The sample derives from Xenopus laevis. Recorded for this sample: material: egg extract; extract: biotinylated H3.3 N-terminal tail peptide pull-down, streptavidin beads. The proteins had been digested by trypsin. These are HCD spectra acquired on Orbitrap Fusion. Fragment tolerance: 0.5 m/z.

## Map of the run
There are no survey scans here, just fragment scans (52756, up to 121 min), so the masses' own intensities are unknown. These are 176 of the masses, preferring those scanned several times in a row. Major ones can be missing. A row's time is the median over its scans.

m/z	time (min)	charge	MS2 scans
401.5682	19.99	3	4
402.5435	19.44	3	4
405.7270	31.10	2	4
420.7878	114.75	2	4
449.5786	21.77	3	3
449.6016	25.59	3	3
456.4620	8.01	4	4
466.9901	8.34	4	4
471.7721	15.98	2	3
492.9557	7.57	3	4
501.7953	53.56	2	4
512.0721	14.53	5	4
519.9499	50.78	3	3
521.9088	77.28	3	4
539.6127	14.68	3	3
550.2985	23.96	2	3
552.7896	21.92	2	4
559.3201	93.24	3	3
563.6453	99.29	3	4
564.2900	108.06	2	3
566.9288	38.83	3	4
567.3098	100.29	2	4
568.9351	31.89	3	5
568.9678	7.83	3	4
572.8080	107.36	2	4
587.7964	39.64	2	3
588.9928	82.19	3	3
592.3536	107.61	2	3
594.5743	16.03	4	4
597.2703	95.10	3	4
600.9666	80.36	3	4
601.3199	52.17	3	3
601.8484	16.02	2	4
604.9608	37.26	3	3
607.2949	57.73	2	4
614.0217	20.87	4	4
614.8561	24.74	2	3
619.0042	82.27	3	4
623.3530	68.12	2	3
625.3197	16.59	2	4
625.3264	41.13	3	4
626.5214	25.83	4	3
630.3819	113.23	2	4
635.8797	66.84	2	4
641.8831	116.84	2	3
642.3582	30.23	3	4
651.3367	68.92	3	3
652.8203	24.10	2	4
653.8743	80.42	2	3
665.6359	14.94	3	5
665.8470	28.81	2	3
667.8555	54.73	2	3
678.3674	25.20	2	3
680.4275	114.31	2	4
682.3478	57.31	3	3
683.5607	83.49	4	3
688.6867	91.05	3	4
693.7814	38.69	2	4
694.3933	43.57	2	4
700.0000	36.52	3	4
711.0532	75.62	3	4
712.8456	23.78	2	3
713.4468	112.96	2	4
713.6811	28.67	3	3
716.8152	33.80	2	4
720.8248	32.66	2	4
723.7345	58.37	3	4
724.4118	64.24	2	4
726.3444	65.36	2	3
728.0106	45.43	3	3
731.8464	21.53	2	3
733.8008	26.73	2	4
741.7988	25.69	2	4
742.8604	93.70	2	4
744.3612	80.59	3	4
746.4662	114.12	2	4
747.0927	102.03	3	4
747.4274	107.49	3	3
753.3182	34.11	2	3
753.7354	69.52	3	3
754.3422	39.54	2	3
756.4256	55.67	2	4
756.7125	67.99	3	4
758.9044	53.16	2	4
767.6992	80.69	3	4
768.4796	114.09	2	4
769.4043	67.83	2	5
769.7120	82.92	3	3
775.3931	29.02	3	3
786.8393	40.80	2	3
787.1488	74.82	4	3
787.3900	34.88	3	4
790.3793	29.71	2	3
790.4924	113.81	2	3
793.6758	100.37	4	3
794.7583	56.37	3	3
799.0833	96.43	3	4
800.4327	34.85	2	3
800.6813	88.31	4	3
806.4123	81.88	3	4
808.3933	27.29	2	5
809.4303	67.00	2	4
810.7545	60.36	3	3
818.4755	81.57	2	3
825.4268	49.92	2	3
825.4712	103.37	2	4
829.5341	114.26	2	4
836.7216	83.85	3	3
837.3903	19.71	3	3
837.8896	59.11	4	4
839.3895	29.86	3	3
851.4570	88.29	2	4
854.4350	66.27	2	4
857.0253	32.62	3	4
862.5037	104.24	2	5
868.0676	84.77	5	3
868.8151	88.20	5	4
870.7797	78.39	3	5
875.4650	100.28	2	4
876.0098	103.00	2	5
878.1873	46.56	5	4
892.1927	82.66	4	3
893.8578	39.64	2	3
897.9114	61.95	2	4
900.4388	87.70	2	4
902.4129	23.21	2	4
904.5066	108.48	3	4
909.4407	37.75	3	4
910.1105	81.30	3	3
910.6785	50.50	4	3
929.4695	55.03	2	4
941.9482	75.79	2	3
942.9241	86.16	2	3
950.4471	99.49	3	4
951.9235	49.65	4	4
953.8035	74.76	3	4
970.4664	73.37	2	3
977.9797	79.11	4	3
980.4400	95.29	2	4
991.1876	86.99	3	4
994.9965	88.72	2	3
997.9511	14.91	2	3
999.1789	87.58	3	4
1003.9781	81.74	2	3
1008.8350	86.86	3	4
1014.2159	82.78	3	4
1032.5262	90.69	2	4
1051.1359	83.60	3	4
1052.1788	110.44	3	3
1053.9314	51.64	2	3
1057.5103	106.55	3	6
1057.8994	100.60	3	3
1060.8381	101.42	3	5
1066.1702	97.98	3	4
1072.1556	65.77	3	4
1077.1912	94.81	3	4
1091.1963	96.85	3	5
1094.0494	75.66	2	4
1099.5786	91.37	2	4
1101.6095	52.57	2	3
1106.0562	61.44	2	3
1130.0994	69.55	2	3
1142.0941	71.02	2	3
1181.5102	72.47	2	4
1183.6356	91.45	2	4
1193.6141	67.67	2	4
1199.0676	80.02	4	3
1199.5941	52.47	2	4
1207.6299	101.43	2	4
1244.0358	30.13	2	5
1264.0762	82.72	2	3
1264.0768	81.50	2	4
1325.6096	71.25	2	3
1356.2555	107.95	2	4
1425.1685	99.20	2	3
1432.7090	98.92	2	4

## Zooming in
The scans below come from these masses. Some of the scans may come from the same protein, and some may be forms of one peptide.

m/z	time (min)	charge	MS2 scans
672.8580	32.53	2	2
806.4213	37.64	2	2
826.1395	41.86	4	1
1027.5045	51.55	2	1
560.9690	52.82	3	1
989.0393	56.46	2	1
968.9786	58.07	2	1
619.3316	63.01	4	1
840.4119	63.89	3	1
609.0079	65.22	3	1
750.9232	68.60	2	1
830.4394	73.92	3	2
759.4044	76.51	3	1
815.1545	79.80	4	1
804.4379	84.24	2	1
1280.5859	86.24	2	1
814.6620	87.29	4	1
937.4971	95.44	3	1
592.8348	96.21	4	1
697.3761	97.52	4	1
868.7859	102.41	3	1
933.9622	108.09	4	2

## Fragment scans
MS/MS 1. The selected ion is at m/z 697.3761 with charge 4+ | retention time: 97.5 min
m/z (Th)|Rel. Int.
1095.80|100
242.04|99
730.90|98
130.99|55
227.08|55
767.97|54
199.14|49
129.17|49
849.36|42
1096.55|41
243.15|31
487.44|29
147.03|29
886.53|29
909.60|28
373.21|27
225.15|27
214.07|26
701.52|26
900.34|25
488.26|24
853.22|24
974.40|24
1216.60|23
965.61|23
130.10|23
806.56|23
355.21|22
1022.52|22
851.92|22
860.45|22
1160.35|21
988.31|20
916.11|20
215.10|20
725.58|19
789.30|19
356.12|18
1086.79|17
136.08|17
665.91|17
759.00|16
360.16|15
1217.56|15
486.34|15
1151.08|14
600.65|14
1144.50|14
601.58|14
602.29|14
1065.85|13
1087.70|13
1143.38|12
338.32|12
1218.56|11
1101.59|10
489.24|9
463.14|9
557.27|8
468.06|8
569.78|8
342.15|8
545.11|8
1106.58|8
Matched peaks: 147.03 [y1 +K]; 130.99 [y2++ +I]; 373.21 [y3 +L]; 486.34 [y4 +I]; 988.31 [y8]; 1101.59 [y9 +L]; 701.52 [y12++ +GKD]; 759.00 [y13++ +D]; 851.92 [y14++ +W]; 916.11 [y15++ +K]; 1095.80 [y18++ +PFD]; 730.90 [y18+++]; 1160.35 [y19++ +E]; 849.36 [y21+++ +LL]; 242.04 [b2 +LQ]; 355.21 [b3 +L]; 900.34 [b15++]; 767.97 [b19+++]; 129.17 [y1-H2O]; 225.15 [b2-NH3]; 214.07 [a2]; 468.06 [b4 or y12+++]; 1151.08 [b19++ or y19-H2O++]; 1216.60 [y10 or y20++]
Possible sequences:
* LQLLEPFDKWDGKDLENMQILIK (confidence 0.99)
Protein: Aconitate hydratase, mitochondrial (aco2.L, Q9PUG0)

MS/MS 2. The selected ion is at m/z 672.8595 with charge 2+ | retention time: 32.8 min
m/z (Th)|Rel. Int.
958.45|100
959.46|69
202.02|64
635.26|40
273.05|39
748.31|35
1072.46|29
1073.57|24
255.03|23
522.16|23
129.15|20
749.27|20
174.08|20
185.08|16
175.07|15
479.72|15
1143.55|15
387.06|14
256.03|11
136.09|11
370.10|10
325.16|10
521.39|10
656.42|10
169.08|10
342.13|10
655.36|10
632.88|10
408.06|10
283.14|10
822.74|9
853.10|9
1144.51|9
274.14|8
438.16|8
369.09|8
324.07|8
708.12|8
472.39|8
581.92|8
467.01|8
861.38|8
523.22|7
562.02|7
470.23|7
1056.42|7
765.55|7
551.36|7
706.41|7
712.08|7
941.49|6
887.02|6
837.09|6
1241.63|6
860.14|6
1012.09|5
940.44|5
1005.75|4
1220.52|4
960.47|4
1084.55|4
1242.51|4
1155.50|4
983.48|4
Matched peaks: 408.06 [y4]; 522.16 [y5 +N]; 635.26 [y6 +L]; 748.31 [y7 +L]; 861.38 [y8 +L]; 958.45 [y9 +P]; 479.72 [y9++]; 1072.46 [y10 +N]; 1143.55 [y11 +A]; 202.02 [b2 +NS]; 273.05 [b3 +A]; 387.06 [b4 +N]; 940.44 [y9-H2O]; 941.49 [y9-NH3]; 185.08 [b2-NH3]; 255.03 [b3-H2O]; 369.09 [b4-H2O]; 370.10 [b4-NH3]; 467.01 [b5-NH3]; 174.08 [a2]; 523.22 [y5 13C]; 749.27 [y7 13C]; 959.46 [y9 13C]; 1073.57 [y10 13C]; 1144.51 [y11 13C]
Possible sequences:
* NSANPLLLNSSSK (confidence 0.99)
Protein: Nucleoporin 88kDa L homeolog (nup88.L, Q4KLQ6)

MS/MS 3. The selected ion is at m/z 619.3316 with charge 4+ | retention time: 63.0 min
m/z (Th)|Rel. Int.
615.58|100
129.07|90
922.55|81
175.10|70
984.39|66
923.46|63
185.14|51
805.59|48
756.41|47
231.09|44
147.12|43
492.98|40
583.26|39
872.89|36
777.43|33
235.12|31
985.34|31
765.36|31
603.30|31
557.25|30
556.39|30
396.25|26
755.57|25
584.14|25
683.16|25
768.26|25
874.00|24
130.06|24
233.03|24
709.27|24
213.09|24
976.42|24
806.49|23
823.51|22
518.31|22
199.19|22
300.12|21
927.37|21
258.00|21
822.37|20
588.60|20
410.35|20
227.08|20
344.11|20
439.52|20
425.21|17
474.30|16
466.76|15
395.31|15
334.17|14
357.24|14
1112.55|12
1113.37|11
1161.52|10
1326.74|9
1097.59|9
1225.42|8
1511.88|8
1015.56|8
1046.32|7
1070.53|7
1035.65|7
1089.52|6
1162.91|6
Matched peaks: 175.10 [y1 +R]; 425.21 [y3 +HI]; 213.09 [y3++]; 683.16 [y5 +EE]; 927.37 [y7 +PF]; 984.39 [y8 +G]; 492.98 [y8++]; 1112.55 [y9 +K]; 1326.74 [y11 +DV]; 466.76 [y12+++ +A]; 805.59 [y14++ +VL]; 583.26 [y15+++ +H]; 922.55 [y16++ +P]; 615.58 [y16+++]; 1035.65 [y18++ +IL]; 518.31 [b5]; 258.00 [b3-H2O]; 765.36 [b15-H2O++]; 147.12 [a2]; 985.34 [y8 13C]
Possible sequences:
* SSTEILPHVLADVKGPFEEHIR (confidence 0.99)
Protein: Nucleoporin 88kDa L homeolog (nup88.L, Q4KLQ6)

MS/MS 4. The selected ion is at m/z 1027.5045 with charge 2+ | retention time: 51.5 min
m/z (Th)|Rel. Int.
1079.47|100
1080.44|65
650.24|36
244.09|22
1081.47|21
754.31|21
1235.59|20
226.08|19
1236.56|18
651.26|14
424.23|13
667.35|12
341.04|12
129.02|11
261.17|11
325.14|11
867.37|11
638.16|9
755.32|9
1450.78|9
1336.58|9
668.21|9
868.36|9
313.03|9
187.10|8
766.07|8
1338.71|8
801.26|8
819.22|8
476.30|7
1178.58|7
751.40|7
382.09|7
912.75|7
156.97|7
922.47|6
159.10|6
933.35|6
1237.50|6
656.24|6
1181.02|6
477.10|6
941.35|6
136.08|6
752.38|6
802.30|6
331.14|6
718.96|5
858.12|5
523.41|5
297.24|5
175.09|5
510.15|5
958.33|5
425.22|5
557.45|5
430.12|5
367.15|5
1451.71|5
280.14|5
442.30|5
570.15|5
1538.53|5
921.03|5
Matched peaks: 261.17 [y2 +NK]; 424.23 [y3 +Y]; 523.41 [y4 +V]; 667.35 [y6 +GS]; 754.31 [y7 +S]; 867.37 [y8 +I]; 1079.47 [y10 +PD]; 1178.58 [y11 +V]; 1235.59 [y12 +G]; 1336.58 [y13 +T]; 1450.78 [y14 +N]; 156.97 [b2 +GV]; 244.09 [b3 +S]; 430.12 [b5 +VS]; 819.22 [b9]; 650.24 [y6-NH3]; 226.08 [b3-H2O]; 325.14 [b4-H2O]; 801.26 [b9-H2O]; 958.33 [b11-NH3]; 129.02 [a2 or y1-H2O]; 136.08 [immonium Y]; 425.22 [y3 13C]; 651.26 [y6-NH3 13C]; 755.32 [y7 13C]; 1080.44 [y10 13C]; 1236.56 [y12 13C]; 1451.71 [y14 13C]
Possible sequences:
* GVSVSSSNTGVPDISGSVYNK (confidence 0.99)
Protein: UBA domain-containing protein (XELAEV_18000138mg, A0A974BQT3)

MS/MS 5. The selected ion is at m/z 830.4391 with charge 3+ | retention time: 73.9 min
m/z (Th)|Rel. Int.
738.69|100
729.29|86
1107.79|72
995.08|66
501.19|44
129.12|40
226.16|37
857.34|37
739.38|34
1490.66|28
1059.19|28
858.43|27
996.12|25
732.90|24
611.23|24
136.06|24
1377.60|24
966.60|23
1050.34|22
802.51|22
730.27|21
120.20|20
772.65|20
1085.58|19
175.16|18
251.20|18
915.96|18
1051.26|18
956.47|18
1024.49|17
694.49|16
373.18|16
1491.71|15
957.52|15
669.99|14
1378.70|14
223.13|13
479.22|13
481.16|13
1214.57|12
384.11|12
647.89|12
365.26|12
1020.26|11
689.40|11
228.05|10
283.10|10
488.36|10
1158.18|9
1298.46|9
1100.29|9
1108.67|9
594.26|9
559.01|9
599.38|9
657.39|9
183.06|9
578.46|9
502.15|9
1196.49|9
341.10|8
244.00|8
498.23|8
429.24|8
Matched peaks: 175.16 [y1 +R]; 729.29 [y6]; 365.26 [y6++]; 857.34 [y7 +K]; 429.24 [y7++]; 956.47 [y8 +V]; 1085.58 [y9 +E]; 1214.57 [y10 +E]; 1377.60 [y11 +Y]; 689.40 [y11++]; 1490.66 [y12 +L]; 802.51 [y13++ +I]; 915.96 [y15++ +NL]; 611.23 [y15+++]; 966.60 [y16++ +T]; 995.08 [y17++ +G]; 1059.19 [y18++ +Q]; 1107.79 [y19++ +P]; 738.69 [y19+++]; 129.12 [b2 +AG]; 373.18 [b4 +FP]; 501.19 [b5 +Q]; 1158.18 [b21++]; 1196.49 [y10-H2O]; 120.20 [immonium F]; 136.06 [immonium Y]; 502.15 [b5 13C]; 730.27 [y6 13C]; 1378.70 [y11 13C]; 1491.71 [y12 13C]
Possible sequences:
* AGFPQGTNLILYEEVKPNLTER (confidence 0.99)
Protein: Ubiquitin carboxyl-terminal hydrolase 7 (usp7.L, A0A8J0TWX8)

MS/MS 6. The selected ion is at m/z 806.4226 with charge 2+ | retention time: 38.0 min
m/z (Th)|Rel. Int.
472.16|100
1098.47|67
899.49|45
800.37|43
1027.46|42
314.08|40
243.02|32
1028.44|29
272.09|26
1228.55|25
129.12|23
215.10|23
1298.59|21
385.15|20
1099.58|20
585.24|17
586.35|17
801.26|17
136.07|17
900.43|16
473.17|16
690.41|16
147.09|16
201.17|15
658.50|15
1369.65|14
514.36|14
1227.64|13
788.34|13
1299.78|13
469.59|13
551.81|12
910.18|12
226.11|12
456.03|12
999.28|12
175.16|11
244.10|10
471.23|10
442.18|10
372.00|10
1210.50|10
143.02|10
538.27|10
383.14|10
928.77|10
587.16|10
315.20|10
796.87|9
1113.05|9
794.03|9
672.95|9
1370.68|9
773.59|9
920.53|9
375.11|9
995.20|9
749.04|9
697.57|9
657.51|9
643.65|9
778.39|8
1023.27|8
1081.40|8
Matched peaks: 175.16 [y1 +R]; 375.11 [y3 +AE]; 472.16 [y4 +P]; 800.37 [y7 +NTL]; 899.49 [y8 +V]; 1027.46 [y9 +Q]; 1098.47 [y10 +A]; 1227.64 [y11 +E]; 1298.59 [y12 +A]; 1369.65 [y13 +A]; 243.02 [b2 +LE]; 314.08 [b3 +A]; 385.15 [b4 +A]; 1210.50 [y11-NH3]; 215.10 [a2]; 514.36 [y9++ or b5]; 585.24 [b6 or y5]; 473.17 [y4 13C]; 801.26 [y7 13C]; 900.43 [y8 13C]; 1028.44 [y9 13C]; 1099.58 [y10 13C]; 1299.78 [y12 13C]; 1370.68 [y13 13C]
Possible sequences:
* LEAAEAQVNTLPAER (confidence 0.99)
Protein: a variant or close relative of Glycylpeptide N-tetradecanoyltransferase (nmt1.L, Q7ZYT2)

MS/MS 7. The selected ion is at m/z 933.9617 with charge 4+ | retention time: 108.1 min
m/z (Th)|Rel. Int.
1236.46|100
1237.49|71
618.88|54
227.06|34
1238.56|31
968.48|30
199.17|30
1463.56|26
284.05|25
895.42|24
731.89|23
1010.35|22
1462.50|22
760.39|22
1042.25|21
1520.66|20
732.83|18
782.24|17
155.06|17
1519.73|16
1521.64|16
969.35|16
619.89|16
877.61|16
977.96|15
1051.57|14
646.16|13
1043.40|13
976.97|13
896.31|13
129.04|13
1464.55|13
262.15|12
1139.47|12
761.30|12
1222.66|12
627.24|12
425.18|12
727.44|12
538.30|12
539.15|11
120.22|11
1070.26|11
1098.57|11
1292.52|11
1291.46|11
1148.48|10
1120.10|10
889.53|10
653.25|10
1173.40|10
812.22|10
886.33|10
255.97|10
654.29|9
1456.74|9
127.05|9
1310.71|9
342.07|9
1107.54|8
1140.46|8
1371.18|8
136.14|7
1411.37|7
Matched peaks: 262.15 [y2 +SR]; 425.18 [y3 +Y]; 538.30 [y4 +L]; 653.25 [y5 +D]; 782.24 [y6 +E]; 895.42 [y7 +L]; 1010.35 [y8 +D]; 1139.47 [y9 +E]; 1236.46 [y10 +P]; 618.88 [y10++]; 1462.50 [y12 +PE]; 731.89 [y12++]; 1519.73 [y13 +G]; 760.39 [y13++]; 877.61 [b18++]; 977.96 [b20++ +LS]; 1107.54 [b22++ +FL]; 127.05 [b2-H2O]; 812.22 [b9-NH3]; 968.48 [b20-H2O++]; 1098.57 [b22-H2O++]; 1411.37 [b28-NH3++]; 136.14 [immonium Y]; 896.31 [y7 13C]; 1140.46 [y9 13C]; 1237.49 [y10 13C]
Possible sequences:
* GSGQDEAPSLVSSRPLTALSFLGPEPEDLEDLYSR (confidence 0.90)
Protein: 26S proteasome regulatory subunit 6B (psmc4.L, Q6PAD3)

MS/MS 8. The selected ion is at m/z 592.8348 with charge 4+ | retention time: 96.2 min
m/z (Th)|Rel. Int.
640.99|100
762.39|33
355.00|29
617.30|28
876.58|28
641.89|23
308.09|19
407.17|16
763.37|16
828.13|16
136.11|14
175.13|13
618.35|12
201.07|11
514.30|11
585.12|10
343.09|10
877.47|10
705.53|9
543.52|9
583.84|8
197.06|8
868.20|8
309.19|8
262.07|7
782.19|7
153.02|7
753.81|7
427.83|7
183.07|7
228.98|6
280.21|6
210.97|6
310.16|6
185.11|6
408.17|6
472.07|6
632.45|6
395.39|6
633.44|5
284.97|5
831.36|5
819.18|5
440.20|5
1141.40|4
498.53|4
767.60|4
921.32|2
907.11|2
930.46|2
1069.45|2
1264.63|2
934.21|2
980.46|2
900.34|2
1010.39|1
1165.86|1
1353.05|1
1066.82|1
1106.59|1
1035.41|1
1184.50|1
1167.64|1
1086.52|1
Matched peaks: 617.30 [y5]; 343.09 [b3 +IQT]; 472.07 [b4 +E]; 585.12 [b5 +I]; 640.99 [b11++]; 705.53 [b12++ +K]; 762.39 [b13++ +I]; 876.58 [b15++ +KT]; 1069.45 [y9-H2O]; 1264.63 [b11-NH3]; 632.45 [b11-H2O++]; 583.84 [b10-H2O++ or y10-H2O++]; 618.35 [y5 13C]
Possible sequences:
* IQTEIQTEIQPKIKTEMLPK (confidence 0.85)
* other (confidence 0.15)
Protein: Ig-like domain-containing protein (XELAEV_18040491mg, A0A974H9E3)

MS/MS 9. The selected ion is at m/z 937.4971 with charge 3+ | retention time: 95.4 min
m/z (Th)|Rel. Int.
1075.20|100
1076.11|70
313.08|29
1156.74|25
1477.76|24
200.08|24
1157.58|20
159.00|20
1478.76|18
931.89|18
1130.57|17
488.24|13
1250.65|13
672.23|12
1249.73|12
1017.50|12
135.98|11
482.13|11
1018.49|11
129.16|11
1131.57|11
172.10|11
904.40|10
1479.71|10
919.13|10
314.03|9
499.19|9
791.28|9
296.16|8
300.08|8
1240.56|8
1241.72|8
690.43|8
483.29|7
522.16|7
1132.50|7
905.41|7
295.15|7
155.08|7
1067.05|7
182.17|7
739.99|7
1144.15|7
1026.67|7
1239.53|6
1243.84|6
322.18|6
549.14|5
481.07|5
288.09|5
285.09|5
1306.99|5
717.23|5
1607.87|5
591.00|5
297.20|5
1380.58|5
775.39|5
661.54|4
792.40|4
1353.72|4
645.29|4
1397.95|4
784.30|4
Matched peaks: 288.09 [y2 +LR]; 488.24 [y4 +SI]; 690.43 [y6 +SD]; 791.28 [y7 +T]; 904.40 [y8 +L]; 1017.50 [y9 +L]; 1130.57 [y10 +I]; 1380.58 [y12 +HL]; 1477.76 [y13 +P]; 1026.67 [y18++]; 1075.20 [y19++ +P]; 1156.74 [y20++ +Y]; 1249.73 [y21++ +W]; 200.08 [b2 +QA]; 313.08 [b3 +I]; 499.19 [b4 +W]; 784.30 [b13++]; 672.23 [y6-H2O]; 1240.56 [y21-H2O++]; 295.15 [b3-H2O]; 296.16 [b3-NH3]; 481.07 [b4-H2O]; 482.13 [b4-NH3]; 645.29 [b5-NH3]; 775.39 [b13-H2O++]; 172.10 [a2]; 285.09 [a3]; 135.98 [immonium Y]; 159.00 [immonium W]; 792.40 [y7 13C]; 905.41 [y8 13C]; 1131.57 [y10 13C]; 1478.76 [y13 13C]
Possible sequences:
* QAIWYPSETQEPHLILLTSDSILR (confidence 0.99)
Protein: a variant or close relative of Nucleoporin 88kDa L homeolog (nup88.L, Q4KLQ6)

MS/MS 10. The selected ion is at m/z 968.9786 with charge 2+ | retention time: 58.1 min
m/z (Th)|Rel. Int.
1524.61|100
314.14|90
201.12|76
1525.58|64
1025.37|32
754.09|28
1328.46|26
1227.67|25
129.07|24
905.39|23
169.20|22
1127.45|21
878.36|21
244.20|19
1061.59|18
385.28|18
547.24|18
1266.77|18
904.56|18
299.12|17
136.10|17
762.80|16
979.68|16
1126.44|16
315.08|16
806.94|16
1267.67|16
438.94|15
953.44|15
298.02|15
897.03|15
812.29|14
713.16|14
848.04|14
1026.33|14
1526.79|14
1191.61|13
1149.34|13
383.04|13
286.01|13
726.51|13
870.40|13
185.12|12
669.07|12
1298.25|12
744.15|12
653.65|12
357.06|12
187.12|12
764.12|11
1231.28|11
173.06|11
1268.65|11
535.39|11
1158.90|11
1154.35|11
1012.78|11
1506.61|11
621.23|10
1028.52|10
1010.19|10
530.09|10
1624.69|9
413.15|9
Matched peaks: 547.24 [y5]; 878.36 [y8 +TDD]; 1025.37 [y9 +F]; 1126.44 [y10 +T]; 1328.46 [y12 +TT]; 1524.61 [y14 +PV]; 762.80 [y14++]; 812.29 [y15++ +V]; 201.12 [b2 +AE]; 314.14 [b3 +I]; 413.15 [b4 +V]; 129.07 [y1-H2O]; 173.06 [a2]; 385.28 [a4]; 1026.33 [y9 13C]; 1525.58 [y14 13C]
Possible sequences:
* AEIVPVTTTFTDDQGNTK (confidence 0.99)
Protein: 3-ketoacyl-CoA thiolase, peroxisomal (acaa1.L, Q7SYR2)

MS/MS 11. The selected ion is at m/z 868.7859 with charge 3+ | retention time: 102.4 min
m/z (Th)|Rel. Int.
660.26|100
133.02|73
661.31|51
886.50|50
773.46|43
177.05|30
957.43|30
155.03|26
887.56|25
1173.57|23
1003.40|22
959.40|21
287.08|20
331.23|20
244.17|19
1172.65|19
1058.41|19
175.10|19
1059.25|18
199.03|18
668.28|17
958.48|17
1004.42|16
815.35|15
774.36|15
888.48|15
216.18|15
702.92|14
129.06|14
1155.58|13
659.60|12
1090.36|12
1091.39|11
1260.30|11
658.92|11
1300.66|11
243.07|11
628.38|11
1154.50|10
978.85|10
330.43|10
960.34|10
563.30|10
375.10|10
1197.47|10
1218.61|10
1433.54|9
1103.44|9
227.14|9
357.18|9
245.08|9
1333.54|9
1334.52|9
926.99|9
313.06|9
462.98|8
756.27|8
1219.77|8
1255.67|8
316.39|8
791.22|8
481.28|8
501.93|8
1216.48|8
Matched peaks: 175.10 [y1 +R]; 563.30 [y4 +FLQ]; 660.26 [y5 +P]; 773.46 [y6 +I]; 886.50 [y7 +L]; 957.43 [y8 +A]; 1058.41 [y9 +T]; 1172.65 [y10 +N]; 331.23 [b3 +ESN]; 375.10 [b7++]; 1090.36 [b10 +DLL]; 1218.61 [b11 +Q]; 1333.54 [b12 +D]; 1155.58 [y10-NH3]; 199.03 [b2-H2O]; 313.06 [b3-H2O]; 959.40 [b9-H2O]; 815.35 [b15-H2O++]; 661.31 [y5 13C]; 774.36 [y6 13C]; 887.56 [y7 13C]; 958.48 [y8 13C]; 960.34 [b9-H2O 13C]; 1219.77 [b11 13C]; 1334.52 [b12 13C]
Possible sequences:
* ESNPPHSDLLQDVNTALIPFLQR (confidence 0.99)
Protein: Cysteine--tRNA ligase, cytoplasmic (cars1, Q7ZWR2)

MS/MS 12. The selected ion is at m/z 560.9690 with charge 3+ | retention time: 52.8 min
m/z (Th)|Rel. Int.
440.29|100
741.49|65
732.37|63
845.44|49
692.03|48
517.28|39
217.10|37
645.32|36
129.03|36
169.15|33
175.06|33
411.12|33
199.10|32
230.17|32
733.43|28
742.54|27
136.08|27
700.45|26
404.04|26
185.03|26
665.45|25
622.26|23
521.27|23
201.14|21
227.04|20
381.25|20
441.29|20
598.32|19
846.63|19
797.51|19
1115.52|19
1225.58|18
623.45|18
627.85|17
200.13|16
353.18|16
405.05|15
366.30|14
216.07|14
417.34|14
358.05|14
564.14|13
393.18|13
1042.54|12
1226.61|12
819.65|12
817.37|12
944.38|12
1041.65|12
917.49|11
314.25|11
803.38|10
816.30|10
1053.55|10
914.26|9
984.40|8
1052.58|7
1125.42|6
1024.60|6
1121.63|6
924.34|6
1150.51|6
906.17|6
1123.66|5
Matched peaks: 175.06 [y1 +R]; 404.04 [y3 +TQ]; 517.28 [y4 +L]; 645.32 [y5 +Q]; 732.37 [y6 +S]; 845.44 [y7 +L]; 944.38 [y8 +V]; 1041.65 [y9 +P]; 521.27 [y9++]; 1225.58 [y11 +PS]; 230.17 [b2 +TQ]; 1024.60 [y9-NH3]; 622.26 [b6-H2O]; 733.43 [y6 13C]; 846.63 [y7 13C]; 1226.61 [y11 13C]
Possible sequences:
* TQPEPSPVLSQLTQR (confidence 0.99)
Protein: UBA domain-containing protein (XELAEV_18000138mg, A0A974BQT3)

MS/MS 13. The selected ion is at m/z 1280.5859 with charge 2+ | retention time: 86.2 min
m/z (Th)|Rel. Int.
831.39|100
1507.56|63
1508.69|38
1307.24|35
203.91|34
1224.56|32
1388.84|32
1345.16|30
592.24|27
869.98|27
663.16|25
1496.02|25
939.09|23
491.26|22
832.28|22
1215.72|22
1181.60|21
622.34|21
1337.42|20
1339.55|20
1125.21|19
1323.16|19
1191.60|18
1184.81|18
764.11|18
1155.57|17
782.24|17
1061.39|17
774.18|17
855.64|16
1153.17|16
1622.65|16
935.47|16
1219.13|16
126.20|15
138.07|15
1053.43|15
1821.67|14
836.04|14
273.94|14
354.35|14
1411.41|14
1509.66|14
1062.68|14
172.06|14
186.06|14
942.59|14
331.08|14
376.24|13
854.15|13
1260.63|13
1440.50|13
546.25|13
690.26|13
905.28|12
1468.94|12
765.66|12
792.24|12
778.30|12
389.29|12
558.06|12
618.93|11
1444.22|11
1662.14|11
Matched peaks: 203.91 [y2 +GK]; 376.24 [y4 +AT]; 592.24 [y6 +TD]; 663.16 [y7 +A]; 831.39 [y9 +PA]; 1061.39 [y11 +TE]; 1224.56 [y12 +Y]; 1339.55 [y13 +D]; 1507.56 [y15 +PA]; 622.34 [b6]; 792.24 [b8 +GI]; 1053.43 [b10 +FN]; 186.06 [y2-H2O]; 774.18 [b8-H2O]; 491.26 [y5 or b5]; 832.28 [y9 13C]; 1508.69 [y15 13C]
Possible sequences:
* FSAQGMGIFNPADYTEPAATDATGK (confidence 0.99)
Protein: UBA domain-containing protein (XELAEV_18000138mg, A0A974BQT3)

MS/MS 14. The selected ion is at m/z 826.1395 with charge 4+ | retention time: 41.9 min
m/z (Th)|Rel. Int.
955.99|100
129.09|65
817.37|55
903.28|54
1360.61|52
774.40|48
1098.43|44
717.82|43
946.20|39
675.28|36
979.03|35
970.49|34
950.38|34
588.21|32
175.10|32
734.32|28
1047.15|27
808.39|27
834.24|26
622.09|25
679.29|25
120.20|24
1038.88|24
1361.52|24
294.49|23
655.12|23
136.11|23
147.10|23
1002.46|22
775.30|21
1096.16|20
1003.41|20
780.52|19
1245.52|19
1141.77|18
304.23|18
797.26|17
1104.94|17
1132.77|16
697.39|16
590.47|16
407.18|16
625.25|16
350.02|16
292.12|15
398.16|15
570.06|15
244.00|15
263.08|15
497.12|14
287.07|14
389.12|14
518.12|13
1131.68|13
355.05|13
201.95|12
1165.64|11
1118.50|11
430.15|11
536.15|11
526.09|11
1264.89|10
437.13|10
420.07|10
Matched peaks: 175.10 [y1 +R]; 588.21 [y5]; 675.28 [y6 +S]; 774.40 [y7 +V]; 903.28 [y8 +E]; 1002.46 [y9 +V]; 970.49 [y18++]; 1038.88 [y19++ +H]; 955.99 [y26+++]; 437.13 [b4]; 834.24 [b8]; 1098.43 [b10 +TY]; 1264.89 [b23++]; 147.10 [a2]; 136.11 [immonium Y]; 775.30 [y7 13C]
Possible sequences:
* SSFDPGQDTYQHPPKDGNSLQVEVSPTSQR (confidence 0.90)
Protein: Aconitate hydratase, mitochondrial (aco2.L, Q9PUG0)

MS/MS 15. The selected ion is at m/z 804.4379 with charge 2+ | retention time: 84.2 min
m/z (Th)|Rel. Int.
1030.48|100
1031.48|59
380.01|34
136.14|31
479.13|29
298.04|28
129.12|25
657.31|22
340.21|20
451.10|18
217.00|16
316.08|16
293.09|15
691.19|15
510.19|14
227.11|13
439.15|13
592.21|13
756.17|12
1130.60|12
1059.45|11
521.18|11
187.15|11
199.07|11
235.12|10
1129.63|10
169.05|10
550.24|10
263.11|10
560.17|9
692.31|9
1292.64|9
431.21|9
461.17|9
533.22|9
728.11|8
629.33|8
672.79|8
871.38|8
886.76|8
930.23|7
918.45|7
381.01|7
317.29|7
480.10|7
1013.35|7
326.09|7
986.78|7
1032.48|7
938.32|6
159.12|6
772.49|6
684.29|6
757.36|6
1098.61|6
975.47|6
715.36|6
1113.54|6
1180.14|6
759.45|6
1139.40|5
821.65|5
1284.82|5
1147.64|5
Matched peaks: 521.18 [y4]; 592.21 [y5 +A]; 691.19 [y6 +V]; 1030.48 [y9 +PEI]; 1129.63 [y10 +V]; 1292.64 [y11 +Y]; 187.15 [b2 +VS]; 316.08 [b3 +E]; 479.13 [b4 +Y]; 169.05 [b2-H2O]; 298.04 [b3-H2O]; 461.17 [b4-H2O]; 560.17 [b5-H2O]; 657.31 [b6-H2O]; 159.12 [a2]; 451.10 [a4]; 550.24 [a5]; 1059.45 [a10]; 136.14 [immonium Y]; 480.10 [b4 13C]; 1031.48 [y9 13C]
Possible sequences:
* VSEYVPEIVAFVQK (confidence 0.99)
Protein: Cysteine--tRNA ligase, cytoplasmic (cars1, Q7ZWR2)

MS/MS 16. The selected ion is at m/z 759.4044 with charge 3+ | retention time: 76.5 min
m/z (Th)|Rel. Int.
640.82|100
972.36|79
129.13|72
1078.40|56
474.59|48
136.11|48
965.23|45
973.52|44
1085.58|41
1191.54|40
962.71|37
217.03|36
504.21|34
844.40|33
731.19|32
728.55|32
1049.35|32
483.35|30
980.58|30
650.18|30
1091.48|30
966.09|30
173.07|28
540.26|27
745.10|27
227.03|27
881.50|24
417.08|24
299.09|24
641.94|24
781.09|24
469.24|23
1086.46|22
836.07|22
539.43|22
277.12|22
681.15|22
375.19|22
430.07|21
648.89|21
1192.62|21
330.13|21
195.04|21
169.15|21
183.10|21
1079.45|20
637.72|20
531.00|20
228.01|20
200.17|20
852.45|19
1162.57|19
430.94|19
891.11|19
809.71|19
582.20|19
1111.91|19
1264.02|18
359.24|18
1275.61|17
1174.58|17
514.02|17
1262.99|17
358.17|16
Matched peaks: 375.19 [y3 +NNK]; 504.21 [y4 +E]; 731.19 [y6 +NI]; 844.40 [y7 +I]; 972.36 [y9 +GA]; 1085.58 [y10 +I]; 195.04 [b2 +GH]; 650.18 [b6]; 965.23 [b9 +SNN]; 483.35 [b9++]; 1078.40 [b10 +L]; 540.26 [b10++]; 1191.54 [b11 +L]; 681.15 [b13++ +IG]; 129.13 [y1-H2O]; 966.09 [b9 13C]; 973.52 [y9 13C]; 1079.45 [b10 13C]; 1086.46 [y10 13C]; 1192.62 [b11 13C]
Possible sequences:
* GHLDNISNNLLIGAINIENNK (confidence 0.99)
Protein: Aconitate hydratase, mitochondrial (aco2.L, Q9PUG0)

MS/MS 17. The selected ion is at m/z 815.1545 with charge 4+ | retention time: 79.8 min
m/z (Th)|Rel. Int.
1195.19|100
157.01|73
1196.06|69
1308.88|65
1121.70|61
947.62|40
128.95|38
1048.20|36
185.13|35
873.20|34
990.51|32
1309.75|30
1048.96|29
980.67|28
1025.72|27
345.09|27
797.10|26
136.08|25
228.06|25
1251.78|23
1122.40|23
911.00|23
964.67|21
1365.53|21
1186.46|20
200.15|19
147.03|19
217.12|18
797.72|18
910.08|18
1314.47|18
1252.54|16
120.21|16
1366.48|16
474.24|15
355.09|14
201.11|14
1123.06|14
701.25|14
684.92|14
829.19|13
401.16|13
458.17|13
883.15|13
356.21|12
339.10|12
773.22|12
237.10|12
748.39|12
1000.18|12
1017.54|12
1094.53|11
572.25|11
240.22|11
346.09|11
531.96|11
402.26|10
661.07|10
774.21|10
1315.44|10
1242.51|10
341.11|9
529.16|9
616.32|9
Matched peaks: 147.03 [y1 +K]; 474.24 [y5]; 773.22 [y8 +GEI]; 990.51 [y18++]; 1048.20 [y19++ +D]; 1121.70 [y20++ +F]; 748.39 [y20+++]; 1195.19 [y21++ +F]; 1251.78 [y22++ +I]; 1308.88 [y23++ +N]; 873.20 [y23+++]; 1365.53 [y24++ +I]; 185.13 [b2 +AL]; 401.16 [b4 +SE]; 529.16 [b5 +Q]; 128.95 [y1-H2O]; 200.15 [y2-H2O]; 157.01 [a2]; 120.21 [immonium F]; 136.08 [immonium Y]
Possible sequences:
* ALSEQINIFFDYSGRDLEEKEGEIQAGAK (confidence 0.99)
Protein: Cytoplasmic dynein 1 intermediate chain 2 (dync1i2.L, A0A1L8EW87)

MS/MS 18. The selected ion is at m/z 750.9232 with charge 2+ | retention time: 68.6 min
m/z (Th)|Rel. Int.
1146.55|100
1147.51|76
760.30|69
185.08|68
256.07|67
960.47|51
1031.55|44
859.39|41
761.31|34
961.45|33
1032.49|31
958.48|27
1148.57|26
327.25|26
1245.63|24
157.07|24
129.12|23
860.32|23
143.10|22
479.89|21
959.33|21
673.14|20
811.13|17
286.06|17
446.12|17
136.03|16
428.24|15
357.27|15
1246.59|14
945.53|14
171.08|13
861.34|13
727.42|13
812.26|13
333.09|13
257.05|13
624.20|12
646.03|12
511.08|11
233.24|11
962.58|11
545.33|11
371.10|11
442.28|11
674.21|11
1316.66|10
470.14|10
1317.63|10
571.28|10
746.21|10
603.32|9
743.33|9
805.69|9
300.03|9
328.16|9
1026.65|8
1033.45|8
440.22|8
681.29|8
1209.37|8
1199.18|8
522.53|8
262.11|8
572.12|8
Matched peaks: 262.11 [y2 +SR]; 333.09 [y3 +A]; 446.12 [y4 +L]; 545.33 [y5 +V]; 760.30 [y7 +SQ]; 859.39 [y8 +V]; 960.47 [y9 +T]; 1031.55 [y10 +A]; 1146.55 [y11 +D]; 1245.63 [y12 +V]; 1316.66 [y13 +A]; 185.08 [b2 +LA]; 256.07 [b3 +A]; 470.14 [b5 +VD]; 743.33 [y7-NH3]; 624.20 [b7-H2O]; 327.25 [a4]; 442.28 [a5]; 157.07 [a2 or y1-H2O]; 761.31 [y7 13C]; 860.32 [y8 13C]; 961.45 [y9 13C]; 1032.49 [y10 13C]; 1147.51 [y11 13C]; 1246.59 [y12 13C]; 1317.63 [y13 13C]
Possible sequences:
* LAAVDATVSQVLASR (confidence 0.99)
Protein: Protein disulfide-isomerase A6 (pdia6.S, Q7ZWN2)

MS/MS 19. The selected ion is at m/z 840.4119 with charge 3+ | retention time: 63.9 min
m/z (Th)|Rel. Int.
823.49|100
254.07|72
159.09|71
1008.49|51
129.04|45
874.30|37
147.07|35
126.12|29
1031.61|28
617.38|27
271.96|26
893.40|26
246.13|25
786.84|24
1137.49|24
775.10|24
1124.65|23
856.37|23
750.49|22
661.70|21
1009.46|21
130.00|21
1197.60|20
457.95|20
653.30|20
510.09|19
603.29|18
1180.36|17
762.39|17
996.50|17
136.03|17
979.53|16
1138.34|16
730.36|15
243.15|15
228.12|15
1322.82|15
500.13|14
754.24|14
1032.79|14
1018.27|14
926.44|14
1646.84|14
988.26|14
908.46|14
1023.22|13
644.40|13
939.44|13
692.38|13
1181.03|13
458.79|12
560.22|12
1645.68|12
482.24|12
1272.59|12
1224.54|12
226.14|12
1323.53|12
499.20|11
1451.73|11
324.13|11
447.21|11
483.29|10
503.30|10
Matched peaks: 147.07 [y1 +K]; 246.13 [y2 +V]; 503.30 [y4 +KE]; 617.38 [y5 +N]; 730.36 [y6 +I]; 893.40 [y7 +Y]; 447.21 [y7++]; 1008.49 [y8 +D]; 1322.82 [y10 +WQ]; 661.70 [y10++]; 1451.73 [y11 +E]; 775.10 [y12++ +P]; 1645.68 [y13 +P]; 823.49 [y13++]; 988.26 [y16++ +NKS]; 1031.61 [y17++ +S]; 1124.65 [y18++ +W]; 271.96 [b2 +[+42.0106]-TQ]; 874.30 [b7]; 1197.60 [b10 +PPE]; 692.38 [b11++ +W]; 1137.49 [b18++]; 129.04 [y1-H2O]; 228.12 [y2-H2O]; 254.07 [b2-H2O]; 856.37 [b7-H2O]; 136.03 [immonium Y]; 159.09 [immonium W]; 1009.46 [y8 13C]; 1646.84 [y13 13C]
Possible sequences:
* [+42.0106]-TQWSNKSPPEWQDYINKEVK (confidence 0.99)
Protein: Gem-associated protein 6 (XELAEV_18026650mg, A0A974CU46)

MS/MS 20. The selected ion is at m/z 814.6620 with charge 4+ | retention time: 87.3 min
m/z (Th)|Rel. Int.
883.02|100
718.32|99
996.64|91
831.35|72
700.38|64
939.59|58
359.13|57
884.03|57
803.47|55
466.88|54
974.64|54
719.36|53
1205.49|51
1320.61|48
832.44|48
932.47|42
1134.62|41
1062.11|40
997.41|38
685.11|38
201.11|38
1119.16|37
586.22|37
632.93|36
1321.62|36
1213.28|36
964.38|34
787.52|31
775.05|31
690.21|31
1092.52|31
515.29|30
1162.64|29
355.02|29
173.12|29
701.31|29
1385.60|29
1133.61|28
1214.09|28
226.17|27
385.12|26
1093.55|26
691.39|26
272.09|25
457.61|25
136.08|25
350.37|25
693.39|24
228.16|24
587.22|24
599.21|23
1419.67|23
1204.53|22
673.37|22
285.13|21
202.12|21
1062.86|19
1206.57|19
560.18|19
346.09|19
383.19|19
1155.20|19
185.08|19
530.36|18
Matched peaks: 359.13 [y3 +PDK]; 515.29 [y4 +R]; 586.22 [y5 +A]; 685.11 [y6 +V]; 1092.52 [y9 +EDY]; 1205.49 [y10 +L]; 1320.61 [y11 +D]; 1419.67 [y12 +V]; 560.18 [y14+++ +EE]; 883.02 [y15++ +S]; 939.59 [y16++ +L]; 996.64 [y17++ +N]; 1062.11 [y18++ +M]; 1119.16 [y19++ +N]; 1162.64 [y20++ +S]; 1213.28 [y21++ +T]; 383.19 [b3 +RLI]; 530.36 [b4 +F]; 718.32 [b6 +ST]; 831.35 [b7 +I]; 932.47 [b8 +T]; 466.88 [b8++]; 1133.61 [b10 +SN]; 632.93 [b11++ +M]; 1204.53 [b21++]; 599.21 [b5-H2O]; 719.36 [b6 13C]; 832.44 [b7 13C]; 1093.55 [y9 13C]; 1206.57 [y10 13C]; 1321.62 [y11 13C]
Possible sequences:
* RLIFSTITSNMNLSEEVDLEDYVARPDK (confidence 0.99)
Protein: 26S proteasome regulatory subunit 6B (psmc4.L, Q6PAD3)

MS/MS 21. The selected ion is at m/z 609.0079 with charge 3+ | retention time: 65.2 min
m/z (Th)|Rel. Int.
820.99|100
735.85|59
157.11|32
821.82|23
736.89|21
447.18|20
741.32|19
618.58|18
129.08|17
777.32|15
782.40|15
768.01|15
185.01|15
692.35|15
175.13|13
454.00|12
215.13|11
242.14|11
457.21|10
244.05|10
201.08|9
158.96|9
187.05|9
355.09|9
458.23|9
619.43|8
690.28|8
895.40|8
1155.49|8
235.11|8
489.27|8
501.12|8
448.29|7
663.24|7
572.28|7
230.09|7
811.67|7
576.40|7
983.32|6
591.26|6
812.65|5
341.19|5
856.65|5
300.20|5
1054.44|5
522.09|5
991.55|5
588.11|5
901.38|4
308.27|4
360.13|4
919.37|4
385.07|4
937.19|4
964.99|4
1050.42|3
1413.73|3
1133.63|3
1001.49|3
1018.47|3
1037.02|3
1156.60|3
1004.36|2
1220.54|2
Matched peaks: 175.13 [y1 +R]; 741.32 [y6]; 983.32 [y8 +EL]; 1054.44 [y9 +A]; 1155.49 [y10 +T]; 663.24 [y12++ +AV]; 856.65 [y16++]; 201.08 [b2 +LS]; 591.26 [b12++]; 777.32 [b15++ +EDK]; 157.11 [y1-H2O]; 1156.60 [y10 13C]
Possible sequences:
* LSLVSAVTAELPEDKPR (confidence 0.90)
Protein: Queuine tRNA-ribosyltransferase accessory subunit 2 (qtrt2, Q6DF96)

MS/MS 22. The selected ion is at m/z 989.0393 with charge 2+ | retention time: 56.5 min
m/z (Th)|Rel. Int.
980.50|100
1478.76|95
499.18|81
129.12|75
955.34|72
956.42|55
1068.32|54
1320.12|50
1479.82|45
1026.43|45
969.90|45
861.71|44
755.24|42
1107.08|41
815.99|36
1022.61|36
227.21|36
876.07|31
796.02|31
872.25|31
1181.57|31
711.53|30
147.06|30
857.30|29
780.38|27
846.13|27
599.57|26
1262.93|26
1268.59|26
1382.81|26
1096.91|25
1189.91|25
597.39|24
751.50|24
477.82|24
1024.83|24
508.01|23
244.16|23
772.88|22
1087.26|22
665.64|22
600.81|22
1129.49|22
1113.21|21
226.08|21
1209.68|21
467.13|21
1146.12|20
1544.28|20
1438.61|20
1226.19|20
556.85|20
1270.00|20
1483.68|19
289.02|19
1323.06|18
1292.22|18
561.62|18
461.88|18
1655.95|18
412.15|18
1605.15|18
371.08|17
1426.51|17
Matched peaks: 955.34 [y8]; 1068.32 [y9 +I]; 1181.57 [y10 +L]; 1268.59 [y11 +S]; 1478.76 [y13 +PL]; 226.08 [b2 +KP]; 499.18 [b5 +DSA]; 1022.61 [b10]; 597.39 [y5-H2O]; 956.42 [y8 13C]; 1479.82 [y13 13C]
Possible sequences:
* KPDSAPLSLIPNEQQLAR (confidence 0.90)
Protein: COP9 signalosome complex subunit 8 (csn8, Q6GQA6)

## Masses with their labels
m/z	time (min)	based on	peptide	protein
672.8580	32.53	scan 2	NSANPLLLNSSSK	nup88.L
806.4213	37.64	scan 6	LEAAEAQVNTLPAER	a variant or close relative of nmt1.L
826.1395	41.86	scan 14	SSFDPGQDTYQHPPKDGNSLQVEVSPTSQR	aco2.L
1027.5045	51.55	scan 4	GVSVSSSNTGVPDISGSVYNK	UBA domain-containing protein (A0A974BQT3)
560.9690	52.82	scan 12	TQPEPSPVLSQLTQR	UBA domain-containing protein (A0A974BQT3)
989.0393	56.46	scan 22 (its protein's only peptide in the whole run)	KPDSAPLSLIPNEQQLAR	csn8 (rests on one peptide)
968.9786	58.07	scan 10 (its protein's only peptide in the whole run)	AEIVPVTTTFTDDQGNTK	acaa1.L (rests on one peptide)
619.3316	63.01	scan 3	SSTEILPHVLADVKGPFEEHIR	nup88.L
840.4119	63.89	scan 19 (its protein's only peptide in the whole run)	[+42.0106]-TQWSNKSPPEWQDYINKEVK	Gem-associated protein 6 (A0A974CU46) (rests on one peptide)
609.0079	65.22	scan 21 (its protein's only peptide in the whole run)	LSLVSAVTAELPEDKPR	qtrt2 (rests on one peptide)
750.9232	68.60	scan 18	LAAVDATVSQVLASR	pdia6.S
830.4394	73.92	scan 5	AGFPQGTNLILYEEVKPNLTER	usp7.L
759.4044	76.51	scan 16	GHLDNISNNLLIGAINIENNK	aco2.L
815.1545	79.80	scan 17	ALSEQINIFFDYSGRDLEEKEGEIQAGAK	dync1i2.L
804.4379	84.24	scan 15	VSEYVPEIVAFVQK	cars1
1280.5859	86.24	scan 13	FSAQGMGIFNPADYTEPAATDATGK	UBA domain-containing protein (A0A974BQT3)
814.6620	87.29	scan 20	RLIFSTITSNMNLSEEVDLEDYVARPDK	psmc4.L
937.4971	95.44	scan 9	QAIWYPSETQEPHLILLTSDSILR	a variant or close relative of nup88.L
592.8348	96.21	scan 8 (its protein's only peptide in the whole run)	IQTEIQTEIQPKIKTEMLPK	Ig-like domain-containing protein (A0A974H9E3) (rests on one peptide)
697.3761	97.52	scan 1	LQLLEPFDKWDGKDLENMQILIK	aco2.L
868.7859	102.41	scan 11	ESNPPHSDLLQDVNTALIPFLQR	cars1
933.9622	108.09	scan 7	GSGQDEAPSLVSSRPLTALSFLGPEPEDLEDLYSR	psmc4.L

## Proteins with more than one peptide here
- Scans 1, 14 and 16: 3 peptides of Aconitate hydratase, mitochondrial (aco2.L, Q9PUG0). These scans cover residues 538-590 and 611-631 of its 856 residues.
- Scans 2, 3 and 9: 3 peptides of Nucleoporin 88kDa L homeolog (nup88.L, Q4KLQ6) or of its close relatives.
- Scans 4, 12 and 13: 3 peptides of UBA domain-containing protein (XELAEV_18000138mg, A0A974BQT3). These scans cover residues 251-275, 479-493 and 1067-1087 of its 1184 residues.
- Scans 7 and 20: 2 peptides of 26S proteasome regulatory subunit 6B (psmc4.L, Q6PAD3). These scans cover residues 11-45 and 344-371 of its 420 residues.
- Scans 11 and 15: 2 peptides of Cysteine--tRNA ligase, cytoplasmic (cars1, Q7ZWR2). These scans cover residues 116-138 and 240-253 of its 747 residues.